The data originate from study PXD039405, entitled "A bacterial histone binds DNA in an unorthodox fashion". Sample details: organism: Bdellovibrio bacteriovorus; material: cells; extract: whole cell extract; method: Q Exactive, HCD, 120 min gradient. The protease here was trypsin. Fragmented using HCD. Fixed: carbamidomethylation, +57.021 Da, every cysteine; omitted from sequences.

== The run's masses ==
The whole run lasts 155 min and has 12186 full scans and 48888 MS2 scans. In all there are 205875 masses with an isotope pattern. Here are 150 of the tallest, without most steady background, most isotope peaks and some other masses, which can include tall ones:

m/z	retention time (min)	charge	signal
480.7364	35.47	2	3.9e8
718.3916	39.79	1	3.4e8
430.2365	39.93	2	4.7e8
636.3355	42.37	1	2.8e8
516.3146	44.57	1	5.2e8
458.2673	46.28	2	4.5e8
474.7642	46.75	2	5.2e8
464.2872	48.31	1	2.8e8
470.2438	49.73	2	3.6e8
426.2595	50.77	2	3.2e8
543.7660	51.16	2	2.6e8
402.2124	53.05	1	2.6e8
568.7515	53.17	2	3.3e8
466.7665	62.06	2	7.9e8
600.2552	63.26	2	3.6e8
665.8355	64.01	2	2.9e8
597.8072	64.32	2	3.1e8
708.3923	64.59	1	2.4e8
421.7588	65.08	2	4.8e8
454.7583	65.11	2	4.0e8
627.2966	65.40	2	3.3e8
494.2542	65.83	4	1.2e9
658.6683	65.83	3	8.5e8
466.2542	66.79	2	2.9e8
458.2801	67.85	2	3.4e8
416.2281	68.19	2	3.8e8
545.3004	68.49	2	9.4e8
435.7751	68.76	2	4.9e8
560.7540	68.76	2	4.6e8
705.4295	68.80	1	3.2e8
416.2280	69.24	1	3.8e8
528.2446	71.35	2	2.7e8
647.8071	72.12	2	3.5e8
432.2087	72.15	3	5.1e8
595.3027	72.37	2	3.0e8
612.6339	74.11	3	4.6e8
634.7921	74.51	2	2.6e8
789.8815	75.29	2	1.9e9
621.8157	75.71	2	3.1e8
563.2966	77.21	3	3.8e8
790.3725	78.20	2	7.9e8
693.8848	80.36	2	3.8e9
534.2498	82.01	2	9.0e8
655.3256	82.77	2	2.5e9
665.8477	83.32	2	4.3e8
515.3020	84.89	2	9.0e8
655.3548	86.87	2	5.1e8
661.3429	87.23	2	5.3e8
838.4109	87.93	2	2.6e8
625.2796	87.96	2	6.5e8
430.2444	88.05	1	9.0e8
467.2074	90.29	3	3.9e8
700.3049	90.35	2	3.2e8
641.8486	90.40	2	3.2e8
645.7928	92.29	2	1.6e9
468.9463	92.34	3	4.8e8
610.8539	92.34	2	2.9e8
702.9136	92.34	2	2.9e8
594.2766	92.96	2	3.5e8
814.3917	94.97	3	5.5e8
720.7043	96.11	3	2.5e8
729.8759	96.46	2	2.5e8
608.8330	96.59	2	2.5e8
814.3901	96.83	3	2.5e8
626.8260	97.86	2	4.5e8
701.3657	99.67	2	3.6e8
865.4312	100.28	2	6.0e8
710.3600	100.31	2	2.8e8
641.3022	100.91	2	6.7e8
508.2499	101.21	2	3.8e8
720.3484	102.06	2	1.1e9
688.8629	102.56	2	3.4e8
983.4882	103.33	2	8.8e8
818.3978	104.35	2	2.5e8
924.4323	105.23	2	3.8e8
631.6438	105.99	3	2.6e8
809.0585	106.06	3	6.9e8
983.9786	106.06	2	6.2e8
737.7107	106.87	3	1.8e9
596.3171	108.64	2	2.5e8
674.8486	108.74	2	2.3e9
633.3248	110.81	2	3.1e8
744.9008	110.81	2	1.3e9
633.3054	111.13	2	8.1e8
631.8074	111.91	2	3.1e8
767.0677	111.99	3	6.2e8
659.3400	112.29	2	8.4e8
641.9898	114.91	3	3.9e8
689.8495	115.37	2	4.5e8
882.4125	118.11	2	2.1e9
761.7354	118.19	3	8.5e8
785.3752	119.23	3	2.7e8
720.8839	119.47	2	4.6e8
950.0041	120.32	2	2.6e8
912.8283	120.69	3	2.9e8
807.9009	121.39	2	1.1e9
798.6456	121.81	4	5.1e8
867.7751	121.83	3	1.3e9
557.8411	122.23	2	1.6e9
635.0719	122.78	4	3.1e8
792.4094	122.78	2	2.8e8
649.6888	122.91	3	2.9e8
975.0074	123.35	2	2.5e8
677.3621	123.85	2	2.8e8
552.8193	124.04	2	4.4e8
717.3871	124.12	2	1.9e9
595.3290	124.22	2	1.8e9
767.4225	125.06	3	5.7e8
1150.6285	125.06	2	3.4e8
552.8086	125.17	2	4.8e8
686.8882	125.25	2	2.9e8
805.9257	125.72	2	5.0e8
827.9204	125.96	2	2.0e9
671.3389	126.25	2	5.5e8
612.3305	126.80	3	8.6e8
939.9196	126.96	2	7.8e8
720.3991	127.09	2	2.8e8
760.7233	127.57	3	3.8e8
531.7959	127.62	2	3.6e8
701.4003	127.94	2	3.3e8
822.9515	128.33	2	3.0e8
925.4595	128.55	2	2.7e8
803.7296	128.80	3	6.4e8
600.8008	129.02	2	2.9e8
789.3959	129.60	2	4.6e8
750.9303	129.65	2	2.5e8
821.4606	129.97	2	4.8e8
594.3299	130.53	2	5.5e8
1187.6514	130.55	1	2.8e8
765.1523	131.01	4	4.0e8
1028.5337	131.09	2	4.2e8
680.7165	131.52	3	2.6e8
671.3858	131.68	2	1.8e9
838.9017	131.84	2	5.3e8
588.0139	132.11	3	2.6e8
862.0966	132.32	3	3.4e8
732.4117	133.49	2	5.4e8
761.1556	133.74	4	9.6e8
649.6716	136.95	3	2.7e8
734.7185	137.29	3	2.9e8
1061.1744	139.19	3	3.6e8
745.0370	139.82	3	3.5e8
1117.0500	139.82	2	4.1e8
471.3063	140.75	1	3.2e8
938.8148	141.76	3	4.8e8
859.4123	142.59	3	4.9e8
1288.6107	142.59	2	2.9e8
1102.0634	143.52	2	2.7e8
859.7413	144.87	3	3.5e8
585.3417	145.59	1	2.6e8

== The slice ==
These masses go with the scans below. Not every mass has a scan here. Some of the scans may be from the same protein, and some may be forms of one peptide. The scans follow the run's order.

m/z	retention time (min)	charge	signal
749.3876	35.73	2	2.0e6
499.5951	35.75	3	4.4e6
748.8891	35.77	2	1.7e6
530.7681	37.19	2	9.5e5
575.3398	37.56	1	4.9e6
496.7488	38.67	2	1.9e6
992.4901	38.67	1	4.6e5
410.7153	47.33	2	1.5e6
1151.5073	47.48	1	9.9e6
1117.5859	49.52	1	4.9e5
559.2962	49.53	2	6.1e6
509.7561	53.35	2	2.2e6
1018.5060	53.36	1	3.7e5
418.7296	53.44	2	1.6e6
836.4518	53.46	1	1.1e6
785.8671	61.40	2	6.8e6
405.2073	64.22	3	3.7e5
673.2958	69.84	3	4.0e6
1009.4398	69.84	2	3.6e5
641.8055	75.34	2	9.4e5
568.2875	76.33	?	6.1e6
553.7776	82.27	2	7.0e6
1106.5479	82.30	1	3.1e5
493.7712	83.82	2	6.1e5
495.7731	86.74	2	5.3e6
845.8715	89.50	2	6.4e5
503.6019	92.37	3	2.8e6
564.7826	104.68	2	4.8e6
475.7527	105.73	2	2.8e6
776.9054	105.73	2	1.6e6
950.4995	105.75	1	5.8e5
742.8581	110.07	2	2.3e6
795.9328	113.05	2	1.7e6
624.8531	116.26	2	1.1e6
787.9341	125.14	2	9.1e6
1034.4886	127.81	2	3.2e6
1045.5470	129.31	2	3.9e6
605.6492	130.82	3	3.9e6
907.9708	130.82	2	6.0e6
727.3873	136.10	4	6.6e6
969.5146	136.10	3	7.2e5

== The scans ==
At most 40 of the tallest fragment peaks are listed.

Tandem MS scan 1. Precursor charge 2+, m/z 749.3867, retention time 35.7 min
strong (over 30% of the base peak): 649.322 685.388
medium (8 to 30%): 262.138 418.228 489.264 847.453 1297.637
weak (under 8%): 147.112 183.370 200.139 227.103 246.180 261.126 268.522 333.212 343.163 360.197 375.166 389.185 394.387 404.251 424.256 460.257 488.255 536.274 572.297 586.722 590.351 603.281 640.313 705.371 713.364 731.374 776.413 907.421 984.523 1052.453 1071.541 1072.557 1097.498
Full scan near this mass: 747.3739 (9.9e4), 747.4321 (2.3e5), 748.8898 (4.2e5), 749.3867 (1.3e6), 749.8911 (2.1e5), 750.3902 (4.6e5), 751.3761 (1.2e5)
Proposed peptides: {"AKPESHAADVSASVK picked at isotope +1": "good, 90%"}
Fragment annotation: 147.112 = y1, 200.139 = b2, 246.180 = y2, 333.212 = y3, 404.251 = y4, 536.274 = y11^2+, 590.351 = y6, 640.313 = y13-H2O^2+, 649.322 = y13^2+, 705.371 = y7, 713.364 = y14^2+, 776.413 = y8, 847.453 = y9, 907.421 = b9, 984.523 = y10, 1071.541 = y11, 1297.637 = y13

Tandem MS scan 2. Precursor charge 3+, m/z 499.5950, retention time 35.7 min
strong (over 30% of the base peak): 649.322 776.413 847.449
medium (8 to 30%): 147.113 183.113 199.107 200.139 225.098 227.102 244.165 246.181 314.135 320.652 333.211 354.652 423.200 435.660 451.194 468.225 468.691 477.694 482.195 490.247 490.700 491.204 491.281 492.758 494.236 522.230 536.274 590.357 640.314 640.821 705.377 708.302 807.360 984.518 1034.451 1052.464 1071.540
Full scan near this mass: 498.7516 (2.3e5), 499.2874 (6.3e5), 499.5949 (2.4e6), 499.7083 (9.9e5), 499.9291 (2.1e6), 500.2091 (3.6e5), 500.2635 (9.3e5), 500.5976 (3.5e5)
Proposed peptides: {"AKPESHAADVSASVK": "firm, 99%"}
Fragment annotation: 147.113 = y1, 183.113 = b2-NH3, 199.107 = internal PE-CO, 200.139 = b2, 225.098 = internal SH, 227.102 = internal PE, 246.181 = y2, 314.135 = internal PES, 333.211 = y3, 451.194 = internal PESH, 491.281 = y5, 492.758 = y10^2+, 522.230 = internal PESHA, 536.274 = y11^2+, 640.314 = y13-H2O^2+, 640.821 = y13-H2O^2+ M+1, 649.322 = y13^2+, 705.377 = y7, 776.413 = y8, 847.449 = y9, 984.518 = y10, 1071.540 = y11

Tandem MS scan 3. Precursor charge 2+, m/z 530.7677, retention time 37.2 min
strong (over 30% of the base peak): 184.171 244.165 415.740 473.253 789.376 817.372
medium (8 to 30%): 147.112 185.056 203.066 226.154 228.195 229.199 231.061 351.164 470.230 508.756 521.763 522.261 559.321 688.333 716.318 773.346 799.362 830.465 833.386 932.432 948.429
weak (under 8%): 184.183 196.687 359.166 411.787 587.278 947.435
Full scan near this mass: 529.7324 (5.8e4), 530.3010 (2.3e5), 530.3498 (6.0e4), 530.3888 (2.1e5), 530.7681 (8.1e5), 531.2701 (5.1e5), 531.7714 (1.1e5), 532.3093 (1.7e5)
Proposed peptides: {"DDSLRETPK": "firm, 99%"}
Fragment annotation: 147.112 = y1, 203.066 = a2, 226.154 = y2-H2O, 231.061 = b2, 244.165 = y2, 415.740 = y7^2+, 473.253 = y8^2+, 521.763 = precursor-H2O^2+, 587.278 = b5, 716.318 = b6, 789.376 = a7, 799.362 = b7-H2O, 817.372 = b7, 830.465 = y7

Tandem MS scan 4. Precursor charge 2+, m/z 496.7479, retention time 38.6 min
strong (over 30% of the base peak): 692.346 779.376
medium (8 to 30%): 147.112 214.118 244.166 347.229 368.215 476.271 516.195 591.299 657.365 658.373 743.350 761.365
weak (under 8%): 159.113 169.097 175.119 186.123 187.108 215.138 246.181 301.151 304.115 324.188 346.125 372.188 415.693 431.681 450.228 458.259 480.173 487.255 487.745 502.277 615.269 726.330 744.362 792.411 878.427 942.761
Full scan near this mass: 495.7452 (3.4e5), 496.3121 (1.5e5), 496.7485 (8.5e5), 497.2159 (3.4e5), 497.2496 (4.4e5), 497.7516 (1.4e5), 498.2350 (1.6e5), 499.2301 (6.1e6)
Proposed peptides: {"GGVSTDETVK": "firm, 99%"}
Fragment annotation: 147.112 = y1, 159.113 = internal VS-CO, 169.097 = internal VS-H2O, 186.123 = a3, 187.108 = internal VS, 214.118 = b3, 246.181 = y2, 301.151 = b4, 304.115 = internal STD, 346.125 = internal TDE, 347.229 = y3, 458.259 = y4-H2O, 476.271 = y4, 487.745 = precursor-H2O^2+, 591.299 = y5, 692.346 = y6, 761.365 = y7-H2O, 779.376 = y7

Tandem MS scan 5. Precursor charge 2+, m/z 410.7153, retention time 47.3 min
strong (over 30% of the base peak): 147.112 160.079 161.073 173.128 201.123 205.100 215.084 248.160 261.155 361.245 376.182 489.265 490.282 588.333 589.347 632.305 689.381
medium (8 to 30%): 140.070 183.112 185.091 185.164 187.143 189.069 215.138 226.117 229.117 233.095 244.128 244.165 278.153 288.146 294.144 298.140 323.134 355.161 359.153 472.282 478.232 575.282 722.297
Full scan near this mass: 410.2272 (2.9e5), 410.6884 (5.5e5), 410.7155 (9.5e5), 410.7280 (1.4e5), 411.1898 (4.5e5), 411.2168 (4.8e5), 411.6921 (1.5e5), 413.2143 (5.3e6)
Proposed peptides: {"MTVIDNK": "firm, 99%"}
Fragment annotation: 147.112 = y1, 173.128 = internal TV-CO, 183.112 = internal TV-H2O, 201.123 = internal TV, 205.100 = a2, 215.084 = b2-H2O, 229.117 = internal ID, 233.095 = b2, 244.128 = y2-NH3, 261.155 = y2, 359.153 = y3-NH3, 376.182 = y3, 489.265 = y4, 588.333 = y5, 689.381 = y6

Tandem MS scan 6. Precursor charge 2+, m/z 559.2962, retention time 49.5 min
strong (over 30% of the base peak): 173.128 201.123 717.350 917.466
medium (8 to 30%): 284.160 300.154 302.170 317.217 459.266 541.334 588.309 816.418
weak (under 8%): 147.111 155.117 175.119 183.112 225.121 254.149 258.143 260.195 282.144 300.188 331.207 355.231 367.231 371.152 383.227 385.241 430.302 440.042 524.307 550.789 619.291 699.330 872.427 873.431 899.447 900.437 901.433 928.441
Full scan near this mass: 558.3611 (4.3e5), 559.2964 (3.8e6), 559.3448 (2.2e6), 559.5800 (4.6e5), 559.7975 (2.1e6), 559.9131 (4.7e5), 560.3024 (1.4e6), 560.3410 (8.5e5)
Proposed peptides: {"TVTVEEQGVR": "firm, 99%"}
Fragment annotation: 173.128 = a2, 175.119 = y1, 183.112 = b2-H2O, 201.123 = b2, 284.160 = b3-H2O, 302.170 = b3, 331.207 = y3, 383.227 = b4-H2O, 459.266 = y4, 588.309 = y5, 717.350 = y6, 816.418 = y7, 899.447 = y8-H2O, 900.437 = y8-NH3, 901.433 = y8-NH3 M+1, 917.466 = y8

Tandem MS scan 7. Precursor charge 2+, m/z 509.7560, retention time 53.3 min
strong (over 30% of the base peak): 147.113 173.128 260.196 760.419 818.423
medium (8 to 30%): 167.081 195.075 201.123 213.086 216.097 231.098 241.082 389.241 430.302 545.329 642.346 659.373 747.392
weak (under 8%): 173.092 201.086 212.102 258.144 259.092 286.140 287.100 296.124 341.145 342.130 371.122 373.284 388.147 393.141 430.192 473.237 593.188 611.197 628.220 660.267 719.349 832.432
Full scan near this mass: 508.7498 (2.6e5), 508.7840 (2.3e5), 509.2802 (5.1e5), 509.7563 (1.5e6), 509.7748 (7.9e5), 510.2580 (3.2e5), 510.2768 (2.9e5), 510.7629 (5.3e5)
Proposed peptides: {"EETNDGILK": "firm, 99%"}
Fragment annotation: 147.113 = y1, 216.097 = internal TN, 231.098 = a2, 241.082 = b2-H2O, 259.092 = b2, 260.196 = y2, 286.140 = internal DGI, 287.100 = internal NDG, 342.130 = b3-H2O, 373.284 = y3, 388.147 = internal TNDG, 430.302 = y4, 545.329 = y5, 628.220 = b6-H2O, 642.346 = y6-NH3, 659.373 = y6, 760.419 = y7

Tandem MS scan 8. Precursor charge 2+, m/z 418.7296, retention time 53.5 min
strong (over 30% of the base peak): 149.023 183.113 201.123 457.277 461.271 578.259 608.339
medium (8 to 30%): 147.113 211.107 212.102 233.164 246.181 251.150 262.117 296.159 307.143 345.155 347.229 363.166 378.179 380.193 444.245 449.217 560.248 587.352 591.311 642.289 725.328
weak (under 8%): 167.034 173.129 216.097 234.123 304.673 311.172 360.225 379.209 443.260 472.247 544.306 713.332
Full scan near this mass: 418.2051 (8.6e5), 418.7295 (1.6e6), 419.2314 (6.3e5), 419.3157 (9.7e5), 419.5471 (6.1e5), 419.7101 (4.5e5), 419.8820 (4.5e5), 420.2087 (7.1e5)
Proposed peptides: {"EVFNTVK": "firm, 99%"}
Fragment annotation: 147.113 = y1, 201.123 = a2, 211.107 = b2-H2O, 246.181 = y2, 296.159 = y5-NH3^2+, 304.673 = y5^2+, 345.155 = internal FNT-H2O, 347.229 = y3, 363.166 = internal FNT, 443.260 = y4-H2O, 444.245 = y4-NH3, 461.271 = y4, 591.311 = y5-NH3, 608.339 = y5

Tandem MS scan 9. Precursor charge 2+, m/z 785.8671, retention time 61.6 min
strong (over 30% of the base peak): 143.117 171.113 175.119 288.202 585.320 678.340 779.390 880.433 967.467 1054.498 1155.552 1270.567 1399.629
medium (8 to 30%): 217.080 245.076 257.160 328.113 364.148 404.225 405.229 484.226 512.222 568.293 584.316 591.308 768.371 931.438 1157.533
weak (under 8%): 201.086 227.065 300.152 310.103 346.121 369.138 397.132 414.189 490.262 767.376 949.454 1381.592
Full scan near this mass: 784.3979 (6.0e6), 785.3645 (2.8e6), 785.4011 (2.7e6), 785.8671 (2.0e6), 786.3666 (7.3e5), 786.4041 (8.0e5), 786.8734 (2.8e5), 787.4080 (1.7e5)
Proposed peptides: {"GIEDTSSTTSTSDLR picked at isotope +1": "firm, 99%"}
Fragment annotation: 143.117 = a2, 171.113 = b2, 175.119 = y1, 217.080 = internal DT, 227.065 = internal ED-H2O, 245.076 = internal ED, 288.202 = y2, 300.152 = b3, 328.113 = internal EDT-H2O, 346.121 = internal EDT, 490.262 = y4, 591.308 = y5, 678.340 = y6, 779.390 = y7, 880.433 = y8, 949.454 = y9-H2O, 967.467 = y9, 1054.498 = y10, 1155.552 = y11, 1270.567 = y12, 1381.592 = y13-H2O, 1399.629 = y13

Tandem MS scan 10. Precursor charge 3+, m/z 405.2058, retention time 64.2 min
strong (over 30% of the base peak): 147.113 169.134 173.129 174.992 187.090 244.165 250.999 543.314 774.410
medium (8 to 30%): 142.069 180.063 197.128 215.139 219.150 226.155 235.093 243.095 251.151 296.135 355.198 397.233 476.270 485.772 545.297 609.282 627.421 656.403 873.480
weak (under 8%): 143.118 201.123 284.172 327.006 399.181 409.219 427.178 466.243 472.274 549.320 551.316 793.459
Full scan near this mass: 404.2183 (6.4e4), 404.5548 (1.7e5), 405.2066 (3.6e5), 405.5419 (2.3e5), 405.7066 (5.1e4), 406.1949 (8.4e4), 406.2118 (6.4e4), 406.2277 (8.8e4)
Proposed peptides: {"MMSAHLGIEPK": "firm, 99%"}
Fragment annotation: 147.113 = y1, 226.155 = y2-H2O, 235.093 = a2, 244.165 = y2, 296.135 = internal SAH, 355.198 = y3-H2O, 397.233 = y7^2+, 409.219 = internal SAHL, 427.178 = internal MSAH, 476.270 = y9^2+, 543.314 = y5, 656.403 = y6, 793.459 = y7

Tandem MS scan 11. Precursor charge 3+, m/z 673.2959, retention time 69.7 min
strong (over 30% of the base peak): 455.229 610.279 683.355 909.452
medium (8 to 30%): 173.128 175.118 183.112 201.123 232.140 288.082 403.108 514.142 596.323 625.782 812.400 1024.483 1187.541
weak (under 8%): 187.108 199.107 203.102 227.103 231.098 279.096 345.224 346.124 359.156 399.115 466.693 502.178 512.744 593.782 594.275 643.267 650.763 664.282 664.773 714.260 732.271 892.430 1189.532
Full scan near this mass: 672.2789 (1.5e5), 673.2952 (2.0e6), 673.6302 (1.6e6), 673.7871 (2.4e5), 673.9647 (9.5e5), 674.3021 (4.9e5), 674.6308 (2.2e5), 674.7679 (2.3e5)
Proposed peptides: {"VTEDGDDVYDPESGGHIGR": "firm, 99%"}
Fragment annotation: 173.128 = a2, 175.118 = y1, 183.112 = b2-H2O, 199.107 = internal PE-CO, 201.123 = b2, 203.102 = internal TE-CO, 227.103 = internal PE, 231.098 = internal TE, 232.140 = y2, 279.096 = internal YD, 288.082 = internal DGD, 345.224 = y3, 346.124 = internal TED, 403.108 = internal DGDD, 455.229 = y9^2+, 512.744 = y10^2+, 594.275 = y11^2+, 596.323 = y6, 683.355 = y7, 714.260 = b7-H2O, 732.271 = b7, 812.400 = y8, 892.430 = y9-NH3, 909.452 = y9, 1024.483 = y10, 1187.541 = y11

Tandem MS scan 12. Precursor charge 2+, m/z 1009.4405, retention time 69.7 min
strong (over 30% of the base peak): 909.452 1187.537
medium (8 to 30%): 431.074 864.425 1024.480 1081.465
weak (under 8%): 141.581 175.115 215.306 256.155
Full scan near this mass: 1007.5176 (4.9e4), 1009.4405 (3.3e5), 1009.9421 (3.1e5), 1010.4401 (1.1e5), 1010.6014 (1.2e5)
The same neutral mass as scan 11, at another charge and at about the same time. Shared peaks include that scan's y9, y10 and y11.
Proposed peptides: {"VTEDGDDVYDPESGGHIGR": "tentative, 60%"}
Fragment annotation: 909.452 = y9, 1024.480 = y10, 1187.537 = y11

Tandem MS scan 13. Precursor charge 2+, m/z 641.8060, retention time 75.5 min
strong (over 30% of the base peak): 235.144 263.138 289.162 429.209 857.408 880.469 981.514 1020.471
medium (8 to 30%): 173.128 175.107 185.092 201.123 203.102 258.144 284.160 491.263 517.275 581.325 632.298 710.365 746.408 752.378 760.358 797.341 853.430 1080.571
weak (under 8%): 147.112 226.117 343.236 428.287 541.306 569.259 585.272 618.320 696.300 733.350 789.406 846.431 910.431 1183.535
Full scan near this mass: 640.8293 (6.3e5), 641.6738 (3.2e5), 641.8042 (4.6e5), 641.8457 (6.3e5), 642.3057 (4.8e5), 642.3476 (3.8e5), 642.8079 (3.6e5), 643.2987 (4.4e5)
Proposed peptides: {"VYYPQDLDNR": "firm, 99%"}
Fragment annotation: 226.117 = internal PQ, 235.144 = a2, 263.138 = b2, 289.162 = y2, 429.209 = y7^2+, 517.275 = y4, 569.259 = internal PQDLD, 632.298 = y5, 760.358 = y6, 857.408 = y7, 1020.471 = y8, 1183.535 = y9

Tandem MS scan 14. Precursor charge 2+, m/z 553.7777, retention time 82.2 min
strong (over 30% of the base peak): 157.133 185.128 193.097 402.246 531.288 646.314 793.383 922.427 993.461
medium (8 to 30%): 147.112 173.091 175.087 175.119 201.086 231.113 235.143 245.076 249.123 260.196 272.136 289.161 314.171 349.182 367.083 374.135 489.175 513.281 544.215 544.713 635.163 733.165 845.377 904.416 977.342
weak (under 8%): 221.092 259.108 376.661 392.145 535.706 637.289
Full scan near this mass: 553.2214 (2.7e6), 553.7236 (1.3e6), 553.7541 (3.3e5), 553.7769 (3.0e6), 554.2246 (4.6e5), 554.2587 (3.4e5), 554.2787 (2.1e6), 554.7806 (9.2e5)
Proposed peptides: {"LAEFDEINR": "firm, 99%"}
Fragment annotation: 157.133 = a2, 173.091 = internal AE-CO, 175.119 = y1, 185.128 = b2, 201.086 = internal AE, 245.076 = internal DE, 272.136 = y2-NH3, 289.161 = y2, 314.171 = b3, 374.135 = internal EFD-H2O, 392.145 = internal EFD, 402.246 = y3, 513.281 = y4-H2O, 531.288 = y4, 646.314 = y5, 793.383 = y6, 904.416 = y7-H2O, 922.427 = y7, 993.461 = y8

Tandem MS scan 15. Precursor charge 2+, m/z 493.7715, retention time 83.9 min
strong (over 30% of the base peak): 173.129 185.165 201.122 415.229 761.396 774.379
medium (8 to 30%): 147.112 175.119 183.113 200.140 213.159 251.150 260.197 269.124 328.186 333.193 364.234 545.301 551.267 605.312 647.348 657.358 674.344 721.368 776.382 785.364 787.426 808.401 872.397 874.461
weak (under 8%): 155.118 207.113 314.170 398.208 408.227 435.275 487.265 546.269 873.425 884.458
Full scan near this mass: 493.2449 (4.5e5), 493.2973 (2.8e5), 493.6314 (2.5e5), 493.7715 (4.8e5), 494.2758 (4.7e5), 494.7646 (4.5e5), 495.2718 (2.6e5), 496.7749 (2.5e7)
Proposed peptides: {"LVDLMPGNK": "firm, 99%"}
Fragment annotation: 147.112 = y1, 185.165 = a2, 213.159 = b2, 269.124 = internal PGN, 328.186 = b3, 415.229 = y4, 546.269 = y5, 774.379 = y7

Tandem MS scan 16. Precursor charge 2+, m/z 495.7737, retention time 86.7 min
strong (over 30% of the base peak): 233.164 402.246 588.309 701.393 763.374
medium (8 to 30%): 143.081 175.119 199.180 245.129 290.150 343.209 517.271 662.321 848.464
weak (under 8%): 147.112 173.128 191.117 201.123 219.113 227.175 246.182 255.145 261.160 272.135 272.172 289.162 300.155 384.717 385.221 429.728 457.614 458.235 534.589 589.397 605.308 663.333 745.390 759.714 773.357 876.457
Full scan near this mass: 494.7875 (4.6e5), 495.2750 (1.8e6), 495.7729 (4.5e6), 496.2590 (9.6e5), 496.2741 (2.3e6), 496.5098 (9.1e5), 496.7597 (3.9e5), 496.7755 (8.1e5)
Proposed peptides: {"AAFIADLNR": "firm, 99%"}
Fragment annotation: 143.081 = b2, 175.119 = y1, 191.117 = internal AF-CO, 219.113 = internal AF, 233.164 = internal FI-CO, 261.160 = internal FI, 289.162 = y2, 290.150 = b3, 300.155 = internal IAD, 385.221 = b4-H2O, 402.246 = y3, 517.271 = y4, 588.309 = y5, 701.393 = y6, 848.464 = y7

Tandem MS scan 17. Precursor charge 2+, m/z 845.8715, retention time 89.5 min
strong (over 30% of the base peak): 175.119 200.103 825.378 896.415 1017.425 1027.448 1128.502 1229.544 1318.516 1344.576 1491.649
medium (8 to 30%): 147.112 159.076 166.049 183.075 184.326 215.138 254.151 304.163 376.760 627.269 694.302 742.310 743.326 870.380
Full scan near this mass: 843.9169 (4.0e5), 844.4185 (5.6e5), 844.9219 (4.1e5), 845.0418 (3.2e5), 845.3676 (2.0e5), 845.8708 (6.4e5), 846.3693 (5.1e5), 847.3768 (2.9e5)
Proposed peptides: {"AQFDTTMATQYEER": "firm, 99%"}
Fragment annotation: 175.119 = y1, 183.075 = b2-NH3, 200.103 = b2, 304.163 = y2, 825.378 = y6, 896.415 = y7, 1027.448 = y8, 1128.502 = y9, 1229.544 = y10, 1344.576 = y11, 1491.649 = y12

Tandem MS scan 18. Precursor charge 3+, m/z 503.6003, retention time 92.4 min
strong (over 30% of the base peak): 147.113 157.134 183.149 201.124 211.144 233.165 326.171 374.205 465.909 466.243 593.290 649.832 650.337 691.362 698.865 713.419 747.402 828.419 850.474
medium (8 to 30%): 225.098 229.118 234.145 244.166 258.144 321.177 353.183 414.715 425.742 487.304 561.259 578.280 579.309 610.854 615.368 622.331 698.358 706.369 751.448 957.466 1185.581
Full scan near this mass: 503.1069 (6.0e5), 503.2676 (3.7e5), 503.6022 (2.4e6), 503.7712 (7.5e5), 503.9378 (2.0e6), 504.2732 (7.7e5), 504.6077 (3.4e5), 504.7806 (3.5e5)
Proposed peptides: {"LPIDIEHLQESSK": "good, 90%"}
Fragment annotation: 147.113 = y1, 183.149 = a2, 211.144 = b2, 234.145 = y2, 321.177 = y3, 326.171 = internal PID, 414.715 = y7^2+, 465.909 = y12^3+, 466.243 = y12^3+ M+1, 561.259 = y5-NH3, 578.280 = y5, 593.290 = y10^2+, 649.832 = y11^2+, 650.337 = y11^2+ M+1, 691.362 = y6, 698.358 = y12^2+, 698.865 = y12^2+ M+1, 828.419 = y7, 957.466 = y8, 1185.581 = y10

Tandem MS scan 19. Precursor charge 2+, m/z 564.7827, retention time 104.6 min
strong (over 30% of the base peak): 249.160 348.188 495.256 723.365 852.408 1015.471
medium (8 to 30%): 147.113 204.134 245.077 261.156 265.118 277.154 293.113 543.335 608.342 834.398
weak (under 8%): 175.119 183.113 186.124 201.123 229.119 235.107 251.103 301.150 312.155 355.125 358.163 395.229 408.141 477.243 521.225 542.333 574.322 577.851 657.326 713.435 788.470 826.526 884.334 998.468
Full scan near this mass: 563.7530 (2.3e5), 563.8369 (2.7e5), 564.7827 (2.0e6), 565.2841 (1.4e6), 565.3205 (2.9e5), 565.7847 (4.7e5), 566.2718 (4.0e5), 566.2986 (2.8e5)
Proposed peptides: {"LYEDLFSGGK": "firm, 99%"}
Fragment annotation: 147.113 = y1, 186.124 = y2-H2O, 201.123 = internal DL-CO, 204.134 = y2, 229.119 = internal DL, 235.107 = internal FS, 245.077 = internal ED, 249.160 = a2, 261.156 = y3, 265.118 = internal YE-CO, 277.154 = b2, 293.113 = internal YE, 348.188 = y4, 358.163 = internal EDL, 408.141 = internal YED, 477.243 = y5-H2O, 495.256 = y5, 521.225 = b4, 608.342 = y6, 723.365 = y7, 834.398 = y8-H2O, 852.408 = y8, 1015.471 = y9

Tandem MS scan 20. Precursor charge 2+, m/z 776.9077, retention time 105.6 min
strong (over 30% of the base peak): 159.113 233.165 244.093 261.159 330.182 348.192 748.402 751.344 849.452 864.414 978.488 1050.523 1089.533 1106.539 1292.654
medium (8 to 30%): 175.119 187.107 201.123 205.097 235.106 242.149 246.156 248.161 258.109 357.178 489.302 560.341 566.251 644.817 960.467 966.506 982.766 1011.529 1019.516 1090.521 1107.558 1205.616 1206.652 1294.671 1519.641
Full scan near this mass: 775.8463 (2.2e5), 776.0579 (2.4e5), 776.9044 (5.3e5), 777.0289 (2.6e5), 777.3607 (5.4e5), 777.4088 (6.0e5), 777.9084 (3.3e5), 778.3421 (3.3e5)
Proposed peptides: {"FLSVQETGMAQLTK": "firm, 99%"}
Fragment annotation: 159.113 = internal SV-CO, 187.107 = internal SV, 201.123 = internal LS, 233.165 = a2, 242.149 = internal QL, 248.161 = y2, 258.109 = internal QE, 261.159 = b2, 330.182 = b3-H2O, 348.192 = b3, 357.178 = internal VQE, 489.302 = y4, 560.341 = y5, 748.402 = y7, 849.452 = y8, 960.467 = y9-H2O, 978.488 = y9, 1089.533 = y10-NH3, 1106.539 = y10, 1205.616 = y11, 1292.654 = y12

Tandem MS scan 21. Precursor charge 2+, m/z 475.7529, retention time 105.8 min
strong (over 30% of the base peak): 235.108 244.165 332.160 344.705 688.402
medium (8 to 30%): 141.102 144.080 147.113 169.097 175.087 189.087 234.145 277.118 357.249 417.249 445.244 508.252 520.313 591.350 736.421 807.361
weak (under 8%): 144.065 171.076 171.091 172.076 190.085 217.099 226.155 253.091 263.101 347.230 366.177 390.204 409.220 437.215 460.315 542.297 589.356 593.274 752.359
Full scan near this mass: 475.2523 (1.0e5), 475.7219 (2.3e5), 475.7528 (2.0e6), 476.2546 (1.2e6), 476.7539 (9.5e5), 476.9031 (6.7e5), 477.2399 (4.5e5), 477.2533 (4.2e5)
Proposed peptides: {"DFPAYLPK": "firm, 99%"}
Fragment annotation: 141.102 = internal PA-CO, 147.113 = y1, 169.097 = internal PA, 226.155 = y2-H2O, 235.108 = a2, 244.165 = y2, 263.101 = b2, 332.160 = a3, 344.705 = y6^2+, 357.249 = y3, 445.244 = internal PAYL, 520.313 = y4, 542.297 = internal PAYLP, 591.350 = y5, 688.402 = y6

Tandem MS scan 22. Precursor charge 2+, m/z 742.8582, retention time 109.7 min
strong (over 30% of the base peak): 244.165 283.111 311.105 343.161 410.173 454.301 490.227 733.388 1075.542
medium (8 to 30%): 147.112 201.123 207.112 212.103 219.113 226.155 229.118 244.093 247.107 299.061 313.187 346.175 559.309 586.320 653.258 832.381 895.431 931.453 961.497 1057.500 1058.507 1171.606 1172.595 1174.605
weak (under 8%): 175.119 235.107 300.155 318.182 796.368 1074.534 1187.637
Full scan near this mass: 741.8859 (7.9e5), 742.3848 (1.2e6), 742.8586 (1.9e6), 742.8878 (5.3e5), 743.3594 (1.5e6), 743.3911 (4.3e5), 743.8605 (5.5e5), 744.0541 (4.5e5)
Proposed peptides: {"M[Oxidation]YVNEVFGGLDPK": "firm, 99%"}
Fragment annotation: 147.112 = y1, 201.123 = internal EV-CO, 226.155 = y2-H2O, 229.118 = internal EV, 244.093 = internal NE, 244.165 = y2, 247.107 = b2-CH4SO, 283.111 = a2, 311.105 = b2, 343.161 = internal VNE, 346.175 = b3-CH4SO, 410.173 = b3, 490.227 = internal NEVF, 586.320 = y6, 653.258 = b5, 733.388 = y7, 961.497 = y9, 1058.507 = y10-NH3, 1075.542 = y10, 1174.605 = y11

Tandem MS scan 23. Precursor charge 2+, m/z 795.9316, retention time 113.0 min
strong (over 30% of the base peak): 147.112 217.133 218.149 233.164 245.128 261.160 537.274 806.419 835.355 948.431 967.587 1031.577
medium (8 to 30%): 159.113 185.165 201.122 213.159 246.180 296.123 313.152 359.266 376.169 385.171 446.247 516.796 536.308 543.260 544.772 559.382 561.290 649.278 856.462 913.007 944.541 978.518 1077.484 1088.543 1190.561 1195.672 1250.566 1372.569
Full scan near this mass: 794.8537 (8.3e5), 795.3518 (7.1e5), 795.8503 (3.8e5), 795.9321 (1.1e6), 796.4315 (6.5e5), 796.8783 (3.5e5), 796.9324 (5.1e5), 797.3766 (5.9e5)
Proposed peptides: {"FLANNPDM[Oxidation]ITVLVK": "firm, 99%"}
Fragment annotation: 147.112 = y1, 233.164 = a2, 246.180 = y2, 261.160 = b2, 359.266 = y3, 543.260 = b5-NH3, 559.382 = y5, 967.587 = y9-CH4SO, 1031.577 = y9, 1195.672 = y11-CH4SO
Probably mixed in: ETTALEIWNDTDGK, 2+, precursor 796.88. Ions: 649.278 = y6, 835.355 = y7, 1077.484 = y9, 1190.561 = y10

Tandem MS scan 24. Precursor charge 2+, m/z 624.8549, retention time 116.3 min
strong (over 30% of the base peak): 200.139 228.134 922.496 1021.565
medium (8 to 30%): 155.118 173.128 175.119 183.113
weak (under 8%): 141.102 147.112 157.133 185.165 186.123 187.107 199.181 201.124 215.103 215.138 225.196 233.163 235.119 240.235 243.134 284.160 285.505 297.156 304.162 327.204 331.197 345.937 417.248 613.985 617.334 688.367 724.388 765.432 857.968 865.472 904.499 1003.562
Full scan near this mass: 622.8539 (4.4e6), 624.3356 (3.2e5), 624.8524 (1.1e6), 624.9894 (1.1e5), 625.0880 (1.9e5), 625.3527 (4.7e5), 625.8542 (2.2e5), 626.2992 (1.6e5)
Proposed peptides: {"NIVGTSLFLER": "good, 90%"}
Fragment annotation: 173.128 = internal SL-CO, 175.119 = y1, 183.113 = internal SL-H2O, 200.139 = a2, 201.124 = internal SL, 215.138 = internal LE-CO, 228.134 = b2, 243.134 = internal LE, 304.162 = y2, 327.204 = b3, 417.248 = y3, 865.472 = y7, 904.499 = y8-H2O, 922.496 = y8, 1003.562 = y9-H2O, 1021.565 = y9

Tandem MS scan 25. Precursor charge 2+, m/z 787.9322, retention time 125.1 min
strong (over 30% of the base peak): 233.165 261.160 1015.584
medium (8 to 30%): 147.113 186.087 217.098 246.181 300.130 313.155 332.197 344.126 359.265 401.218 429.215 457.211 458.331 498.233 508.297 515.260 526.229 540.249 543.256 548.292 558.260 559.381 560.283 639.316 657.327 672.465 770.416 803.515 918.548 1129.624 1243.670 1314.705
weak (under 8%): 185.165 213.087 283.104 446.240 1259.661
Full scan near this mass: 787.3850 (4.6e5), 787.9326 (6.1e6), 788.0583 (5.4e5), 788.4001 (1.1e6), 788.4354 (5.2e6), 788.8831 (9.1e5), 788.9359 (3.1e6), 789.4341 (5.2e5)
Relative to scan 23, this peptide measures about 16.00 Da lighter. The peaks in common include scan 23's b2, y1, y2, y3 and y5. Shifted by that mass: scan 23's y9 to 1015.584.
Proposed peptides: {"FLANNPDMITVLVK": "firm, 99%"}
Fragment annotation: 147.113 = y1, 186.087 = internal AN, 213.087 = internal PD, 233.165 = a2, 246.181 = y2, 261.160 = b2, 300.130 = internal ANN, 332.197 = b3, 344.126 = internal PDM, 359.265 = y3, 429.215 = b4-NH3, 446.240 = b4, 457.211 = internal PDMI, 458.331 = y4, 508.297 = y9^2+, 543.256 = b5-NH3, 558.260 = internal PDMIT, 559.381 = y5, 560.283 = b5, 657.327 = internal PDMITV, 672.465 = y6, 1015.584 = y9, 1129.624 = y10, 1243.670 = y11, 1314.705 = y12

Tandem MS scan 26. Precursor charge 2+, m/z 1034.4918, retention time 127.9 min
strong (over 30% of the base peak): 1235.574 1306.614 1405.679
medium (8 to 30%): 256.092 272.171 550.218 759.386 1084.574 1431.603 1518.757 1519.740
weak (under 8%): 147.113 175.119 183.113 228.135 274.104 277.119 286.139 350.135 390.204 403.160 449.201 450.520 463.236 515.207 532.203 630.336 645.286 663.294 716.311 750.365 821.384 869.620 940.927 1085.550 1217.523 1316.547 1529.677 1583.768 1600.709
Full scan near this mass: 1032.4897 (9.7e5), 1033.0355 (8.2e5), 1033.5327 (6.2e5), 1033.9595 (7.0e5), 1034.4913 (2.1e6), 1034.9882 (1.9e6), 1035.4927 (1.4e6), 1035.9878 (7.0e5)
Proposed peptides: {"DGTFEIVAPTYDEQMVPR": "firm, 99%"}
Fragment annotation: 175.119 = y1, 256.092 = b3-H2O, 272.171 = y2, 274.104 = b3, 277.119 = internal FE, 390.204 = internal FEI, 403.160 = b4-H2O, 532.203 = b5-H2O, 550.218 = b5, 630.336 = y5, 645.286 = b6-H2O, 663.294 = b6, 759.386 = y6, 1235.574 = y10, 1306.614 = y11, 1405.679 = y12, 1518.757 = y13

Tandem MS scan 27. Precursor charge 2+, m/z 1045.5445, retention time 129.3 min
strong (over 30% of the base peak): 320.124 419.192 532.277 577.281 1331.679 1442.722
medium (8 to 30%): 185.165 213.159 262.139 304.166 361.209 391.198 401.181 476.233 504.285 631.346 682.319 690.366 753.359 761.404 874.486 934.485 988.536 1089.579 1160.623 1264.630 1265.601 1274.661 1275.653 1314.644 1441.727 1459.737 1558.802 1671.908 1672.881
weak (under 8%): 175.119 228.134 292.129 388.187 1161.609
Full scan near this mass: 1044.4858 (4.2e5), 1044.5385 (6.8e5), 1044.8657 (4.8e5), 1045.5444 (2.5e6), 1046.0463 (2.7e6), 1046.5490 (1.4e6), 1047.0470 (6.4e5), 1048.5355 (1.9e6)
Proposed peptides: {"DGFVLVQGNATNLALTDVDK": "firm, 99%"}
Fragment annotation: 185.165 = internal VL-CO, 213.159 = internal VL, 228.134 = internal VQ, 262.139 = y2, 292.129 = a3, 304.166 = internal GFV, 320.124 = b3, 361.209 = y3, 391.198 = a4, 401.181 = b4-H2O, 419.192 = b4, 476.233 = y4, 504.285 = a5, 532.277 = b5, 577.281 = y5, 631.346 = b6, 690.366 = y6, 761.404 = y7, 874.486 = y8, 988.536 = y9, 1089.579 = y10, 1160.623 = y11, 1274.661 = y12, 1314.644 = y13-NH3, 1331.679 = y13, 1441.727 = y14-H2O, 1442.722 = y14-NH3, 1459.737 = y14, 1558.802 = y15

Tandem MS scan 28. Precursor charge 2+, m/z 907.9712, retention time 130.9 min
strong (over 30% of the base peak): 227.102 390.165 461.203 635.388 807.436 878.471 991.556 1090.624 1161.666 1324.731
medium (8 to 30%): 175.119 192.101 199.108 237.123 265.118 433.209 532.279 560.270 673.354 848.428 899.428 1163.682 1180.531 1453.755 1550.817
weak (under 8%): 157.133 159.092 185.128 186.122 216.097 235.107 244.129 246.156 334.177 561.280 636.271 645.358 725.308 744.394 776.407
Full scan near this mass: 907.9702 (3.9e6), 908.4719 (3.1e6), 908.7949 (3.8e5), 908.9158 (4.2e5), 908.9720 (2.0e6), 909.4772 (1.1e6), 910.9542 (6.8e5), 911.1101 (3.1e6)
Proposed peptides: {"YTPEYAVLAGDYLLAR": "firm, 99%"}
Fragment annotation: 157.133 = internal LA-CO, 175.119 = y1, 185.128 = internal LA, 199.108 = internal TP, 227.102 = internal PE, 235.107 = internal YA, 237.123 = a2, 246.156 = y2, 265.118 = b2, 334.177 = a3, 390.165 = internal PEY, 461.203 = internal PEYA, 560.270 = internal PEYAV, 635.388 = y5, 636.271 = b5-H2O, 673.354 = internal PEYAVL, 725.308 = b6, 807.436 = y7, 878.471 = y8, 991.556 = y9, 1090.624 = y10, 1161.666 = y11, 1324.731 = y12, 1453.755 = y13, 1550.817 = y14

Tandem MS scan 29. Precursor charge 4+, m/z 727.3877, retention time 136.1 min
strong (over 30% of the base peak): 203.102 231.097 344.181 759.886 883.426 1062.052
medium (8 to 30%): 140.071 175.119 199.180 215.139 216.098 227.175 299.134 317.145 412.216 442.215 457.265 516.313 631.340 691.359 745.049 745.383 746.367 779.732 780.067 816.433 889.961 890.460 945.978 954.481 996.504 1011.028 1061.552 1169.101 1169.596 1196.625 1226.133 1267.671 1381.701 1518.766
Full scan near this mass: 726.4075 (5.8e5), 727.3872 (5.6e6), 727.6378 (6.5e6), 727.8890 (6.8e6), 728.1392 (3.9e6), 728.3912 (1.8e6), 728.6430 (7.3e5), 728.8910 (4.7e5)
Proposed peptides: {"TELLLSQTIEFIHNASLLHDDLIDR": "firm, 99%"}
Fragment annotation: 175.119 = y1, 199.180 = internal LL-CO, 203.102 = a2, 215.139 = internal TI, 216.098 = internal SQ, 227.175 = internal LL, 231.097 = b2, 299.134 = internal SQT-H2O, 317.145 = internal SQT, 344.181 = b3, 442.215 = y7^2+, 457.265 = b4, 516.313 = y4, 631.340 = y5, 691.359 = y12^2+, 746.367 = y6, 759.886 = y13^2+, 779.732 = y20^3+, 780.067 = y20^3+ M+1, 816.433 = y14^2+, 883.426 = y7, 889.961 = y15^2+, 890.460 = b16-H2O^2+, 945.978 = y16-NH3^2+, 954.481 = y16^2+, 996.504 = y8, 1011.028 = y17^2+, 1061.552 = y18^2+, 1062.052 = y18^2+ M+1, 1169.101 = y20^2+, 1169.596 = y20^2+ M+1, 1196.625 = y10, 1267.671 = y11, 1381.701 = y12, 1518.766 = y13

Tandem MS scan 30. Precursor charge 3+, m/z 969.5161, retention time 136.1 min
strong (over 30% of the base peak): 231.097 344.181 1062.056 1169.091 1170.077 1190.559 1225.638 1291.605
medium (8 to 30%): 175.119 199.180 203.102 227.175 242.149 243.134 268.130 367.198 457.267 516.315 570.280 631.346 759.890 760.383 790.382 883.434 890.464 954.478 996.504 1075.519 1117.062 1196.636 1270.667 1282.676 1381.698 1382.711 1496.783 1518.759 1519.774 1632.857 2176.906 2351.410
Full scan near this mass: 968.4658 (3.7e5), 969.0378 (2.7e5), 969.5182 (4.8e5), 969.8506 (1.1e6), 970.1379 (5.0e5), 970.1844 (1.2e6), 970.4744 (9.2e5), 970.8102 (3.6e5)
Same neutral mass as scan 29, at another charge and at about the same time. Recurring here: scan 29's y7, y8, y10, y12, y13, y13^2+, y16^2+ and y20^2+.
Proposed peptides: {"TELLLSQTIEFIHNASLLHDDLIDR": "firm, 99%"}
Fragment annotation: 175.119 = y1, 199.180 = internal LL-CO, 203.102 = a2, 227.175 = internal LL, 231.097 = b2, 243.134 = internal EL, 344.181 = b3, 457.267 = b4, 516.315 = y4, 631.346 = y5, 759.890 = y13^2+, 883.434 = y7, 890.464 = b16-H2O^2+, 954.478 = y16^2+, 996.504 = y8, 1117.062 = y19-NH3^2+, 1169.091 = y20^2+, 1196.636 = y10, 1225.638 = y21^2+, 1381.698 = y12, 1382.711 = y12 M+1, 1518.759 = y13, 1519.774 = y13 M+1

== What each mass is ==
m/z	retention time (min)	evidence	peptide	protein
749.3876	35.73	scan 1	AKPESHAADVSASVK picked at isotope +1	folE
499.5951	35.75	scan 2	AKPESHAADVSASVK	folE
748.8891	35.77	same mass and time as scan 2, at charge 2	AKPESHAADVSASVK	folE
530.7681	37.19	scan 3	DDSLRETPK	folE
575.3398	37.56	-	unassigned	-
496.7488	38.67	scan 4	GGVSTDETVK	batB
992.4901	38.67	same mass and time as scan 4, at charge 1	GGVSTDETVK	batB
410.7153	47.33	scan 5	MTVIDNK	folE
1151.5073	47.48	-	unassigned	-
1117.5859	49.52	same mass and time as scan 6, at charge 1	TVTVEEQGVR	Flagellar assembly protein T C-terminal domain-containing protein (Q6MLD6)
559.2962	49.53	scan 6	TVTVEEQGVR	Flagellar assembly protein T C-terminal domain-containing protein (Q6MLD6)
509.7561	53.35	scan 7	EETNDGILK	PilZ domain-containing protein (Q6MMY7)
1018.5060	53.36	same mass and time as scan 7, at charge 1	EETNDGILK	PilZ domain-containing protein (Q6MMY7)
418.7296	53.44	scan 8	EVFNTVK	Flagellar assembly protein T C-terminal domain-containing protein (Q6MLD6)
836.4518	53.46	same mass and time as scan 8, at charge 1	EVFNTVK	Flagellar assembly protein T C-terminal domain-containing protein (Q6MLD6)
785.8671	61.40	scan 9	GIEDTSSTTSTSDLR picked at isotope +1	folE
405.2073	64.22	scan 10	MMSAHLGIEPK	ispB
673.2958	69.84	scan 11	VTEDGDDVYDPESGGHIGR	Flagellar assembly protein T C-terminal domain-containing protein (Q6MLD6)
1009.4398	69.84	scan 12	VTEDGDDVYDPESGGHIGR (uncertain)	Flagellar assembly protein T C-terminal domain-containing protein (Q6MLD6), if the peptide is right
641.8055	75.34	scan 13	VYYPQDLDNR	truA
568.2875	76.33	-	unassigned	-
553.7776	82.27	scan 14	LAEFDEINR	ispB
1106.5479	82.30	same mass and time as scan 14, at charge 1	LAEFDEINR	ispB
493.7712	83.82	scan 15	LVDLMPGNK	batB
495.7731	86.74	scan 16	AAFIADLNR	Flagellar assembly protein T C-terminal domain-containing protein (Q6MLD6)
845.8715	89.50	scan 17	AQFDTTMATQYEER	batB
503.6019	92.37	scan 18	LPIDIEHLQESSK	truA
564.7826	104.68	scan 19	LYEDLFSGGK	ispB
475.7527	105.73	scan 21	DFPAYLPK	ispB
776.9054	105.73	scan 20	FLSVQETGMAQLTK	PilZ domain-containing protein (Q6MMY7)
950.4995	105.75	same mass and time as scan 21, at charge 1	DFPAYLPK	ispB
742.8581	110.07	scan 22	M[Oxidation]YVNEVFGGLDPK	folE
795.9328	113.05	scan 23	FLANNPDM[Oxidation]ITVLVK	Flagellar assembly protein T C-terminal domain-containing protein (Q6MLD6)
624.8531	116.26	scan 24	NIVGTSLFLER	truA
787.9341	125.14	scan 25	FLANNPDMITVLVK	Flagellar assembly protein T C-terminal domain-containing protein (Q6MLD6)
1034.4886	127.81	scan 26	DGTFEIVAPTYDEQMVPR	Uncharacterized protein (Q6MRF4)
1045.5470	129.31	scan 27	DGFVLVQGNATNLALTDVDK	Uncharacterized protein (Q6MRF4)
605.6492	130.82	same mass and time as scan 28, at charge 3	YTPEYAVLAGDYLLAR	ispB
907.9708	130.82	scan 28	YTPEYAVLAGDYLLAR	ispB
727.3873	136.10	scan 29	TELLLSQTIEFIHNASLLHDDLIDR	ispB
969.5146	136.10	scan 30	TELLLSQTIEFIHNASLLHDDLIDR	ispB

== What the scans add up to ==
- Scans 1, 2, 3, 5, 9 and 22: 5 peptides of GTP cyclohydrolase 1 (folE, Q6MK87). These scans cover residues 21-35, 77-85, 90-102, 107-113 and 207-221 of its 242 residues.
- Scans 4, 15 and 17: 3 peptides of VWFA domain-containing protein (batB, Q6MJI4). These scans cover residues 122-130, 186-195 and 304-317 of its 354 residues.
- Scans 6, 8, 11, 16, 23 and 25: 5 peptides of Flagellar assembly protein T C-terminal domain-containing protein (Bd2076, Q6MLD6). These scans cover residues 71-79, 164-180, 190-203 and 252-270 of its 309 residues. Scan 12 may belong here too.
- Scans 7 and 20: 2 peptides of PilZ domain-containing protein (Bd1482, Q6MMY7). These scans cover residues 173-186 and 195-203 of its 206 residues.
- Scans 10, 14, 19, 21, 28, 29 and 30: 6 peptides of Octaprenyl diphosphate synthase (ispB, Q6MQB9). These scans cover residues 15-22, 26-35, 44-79, 93-108 and 268-276 of its 318 residues.
- Scans 13, 18 and 24: 3 peptides of tRNA pseudouridine synthase A (truA, Q6MQH6). These scans cover residues 139-151, 205-215 and 249-258 of its 262 residues.
- Scans 26 and 27: 2 peptides of Uncharacterized protein (Bd0133, Q6MRF4). These scans cover residues 131-168 of its 192 residues.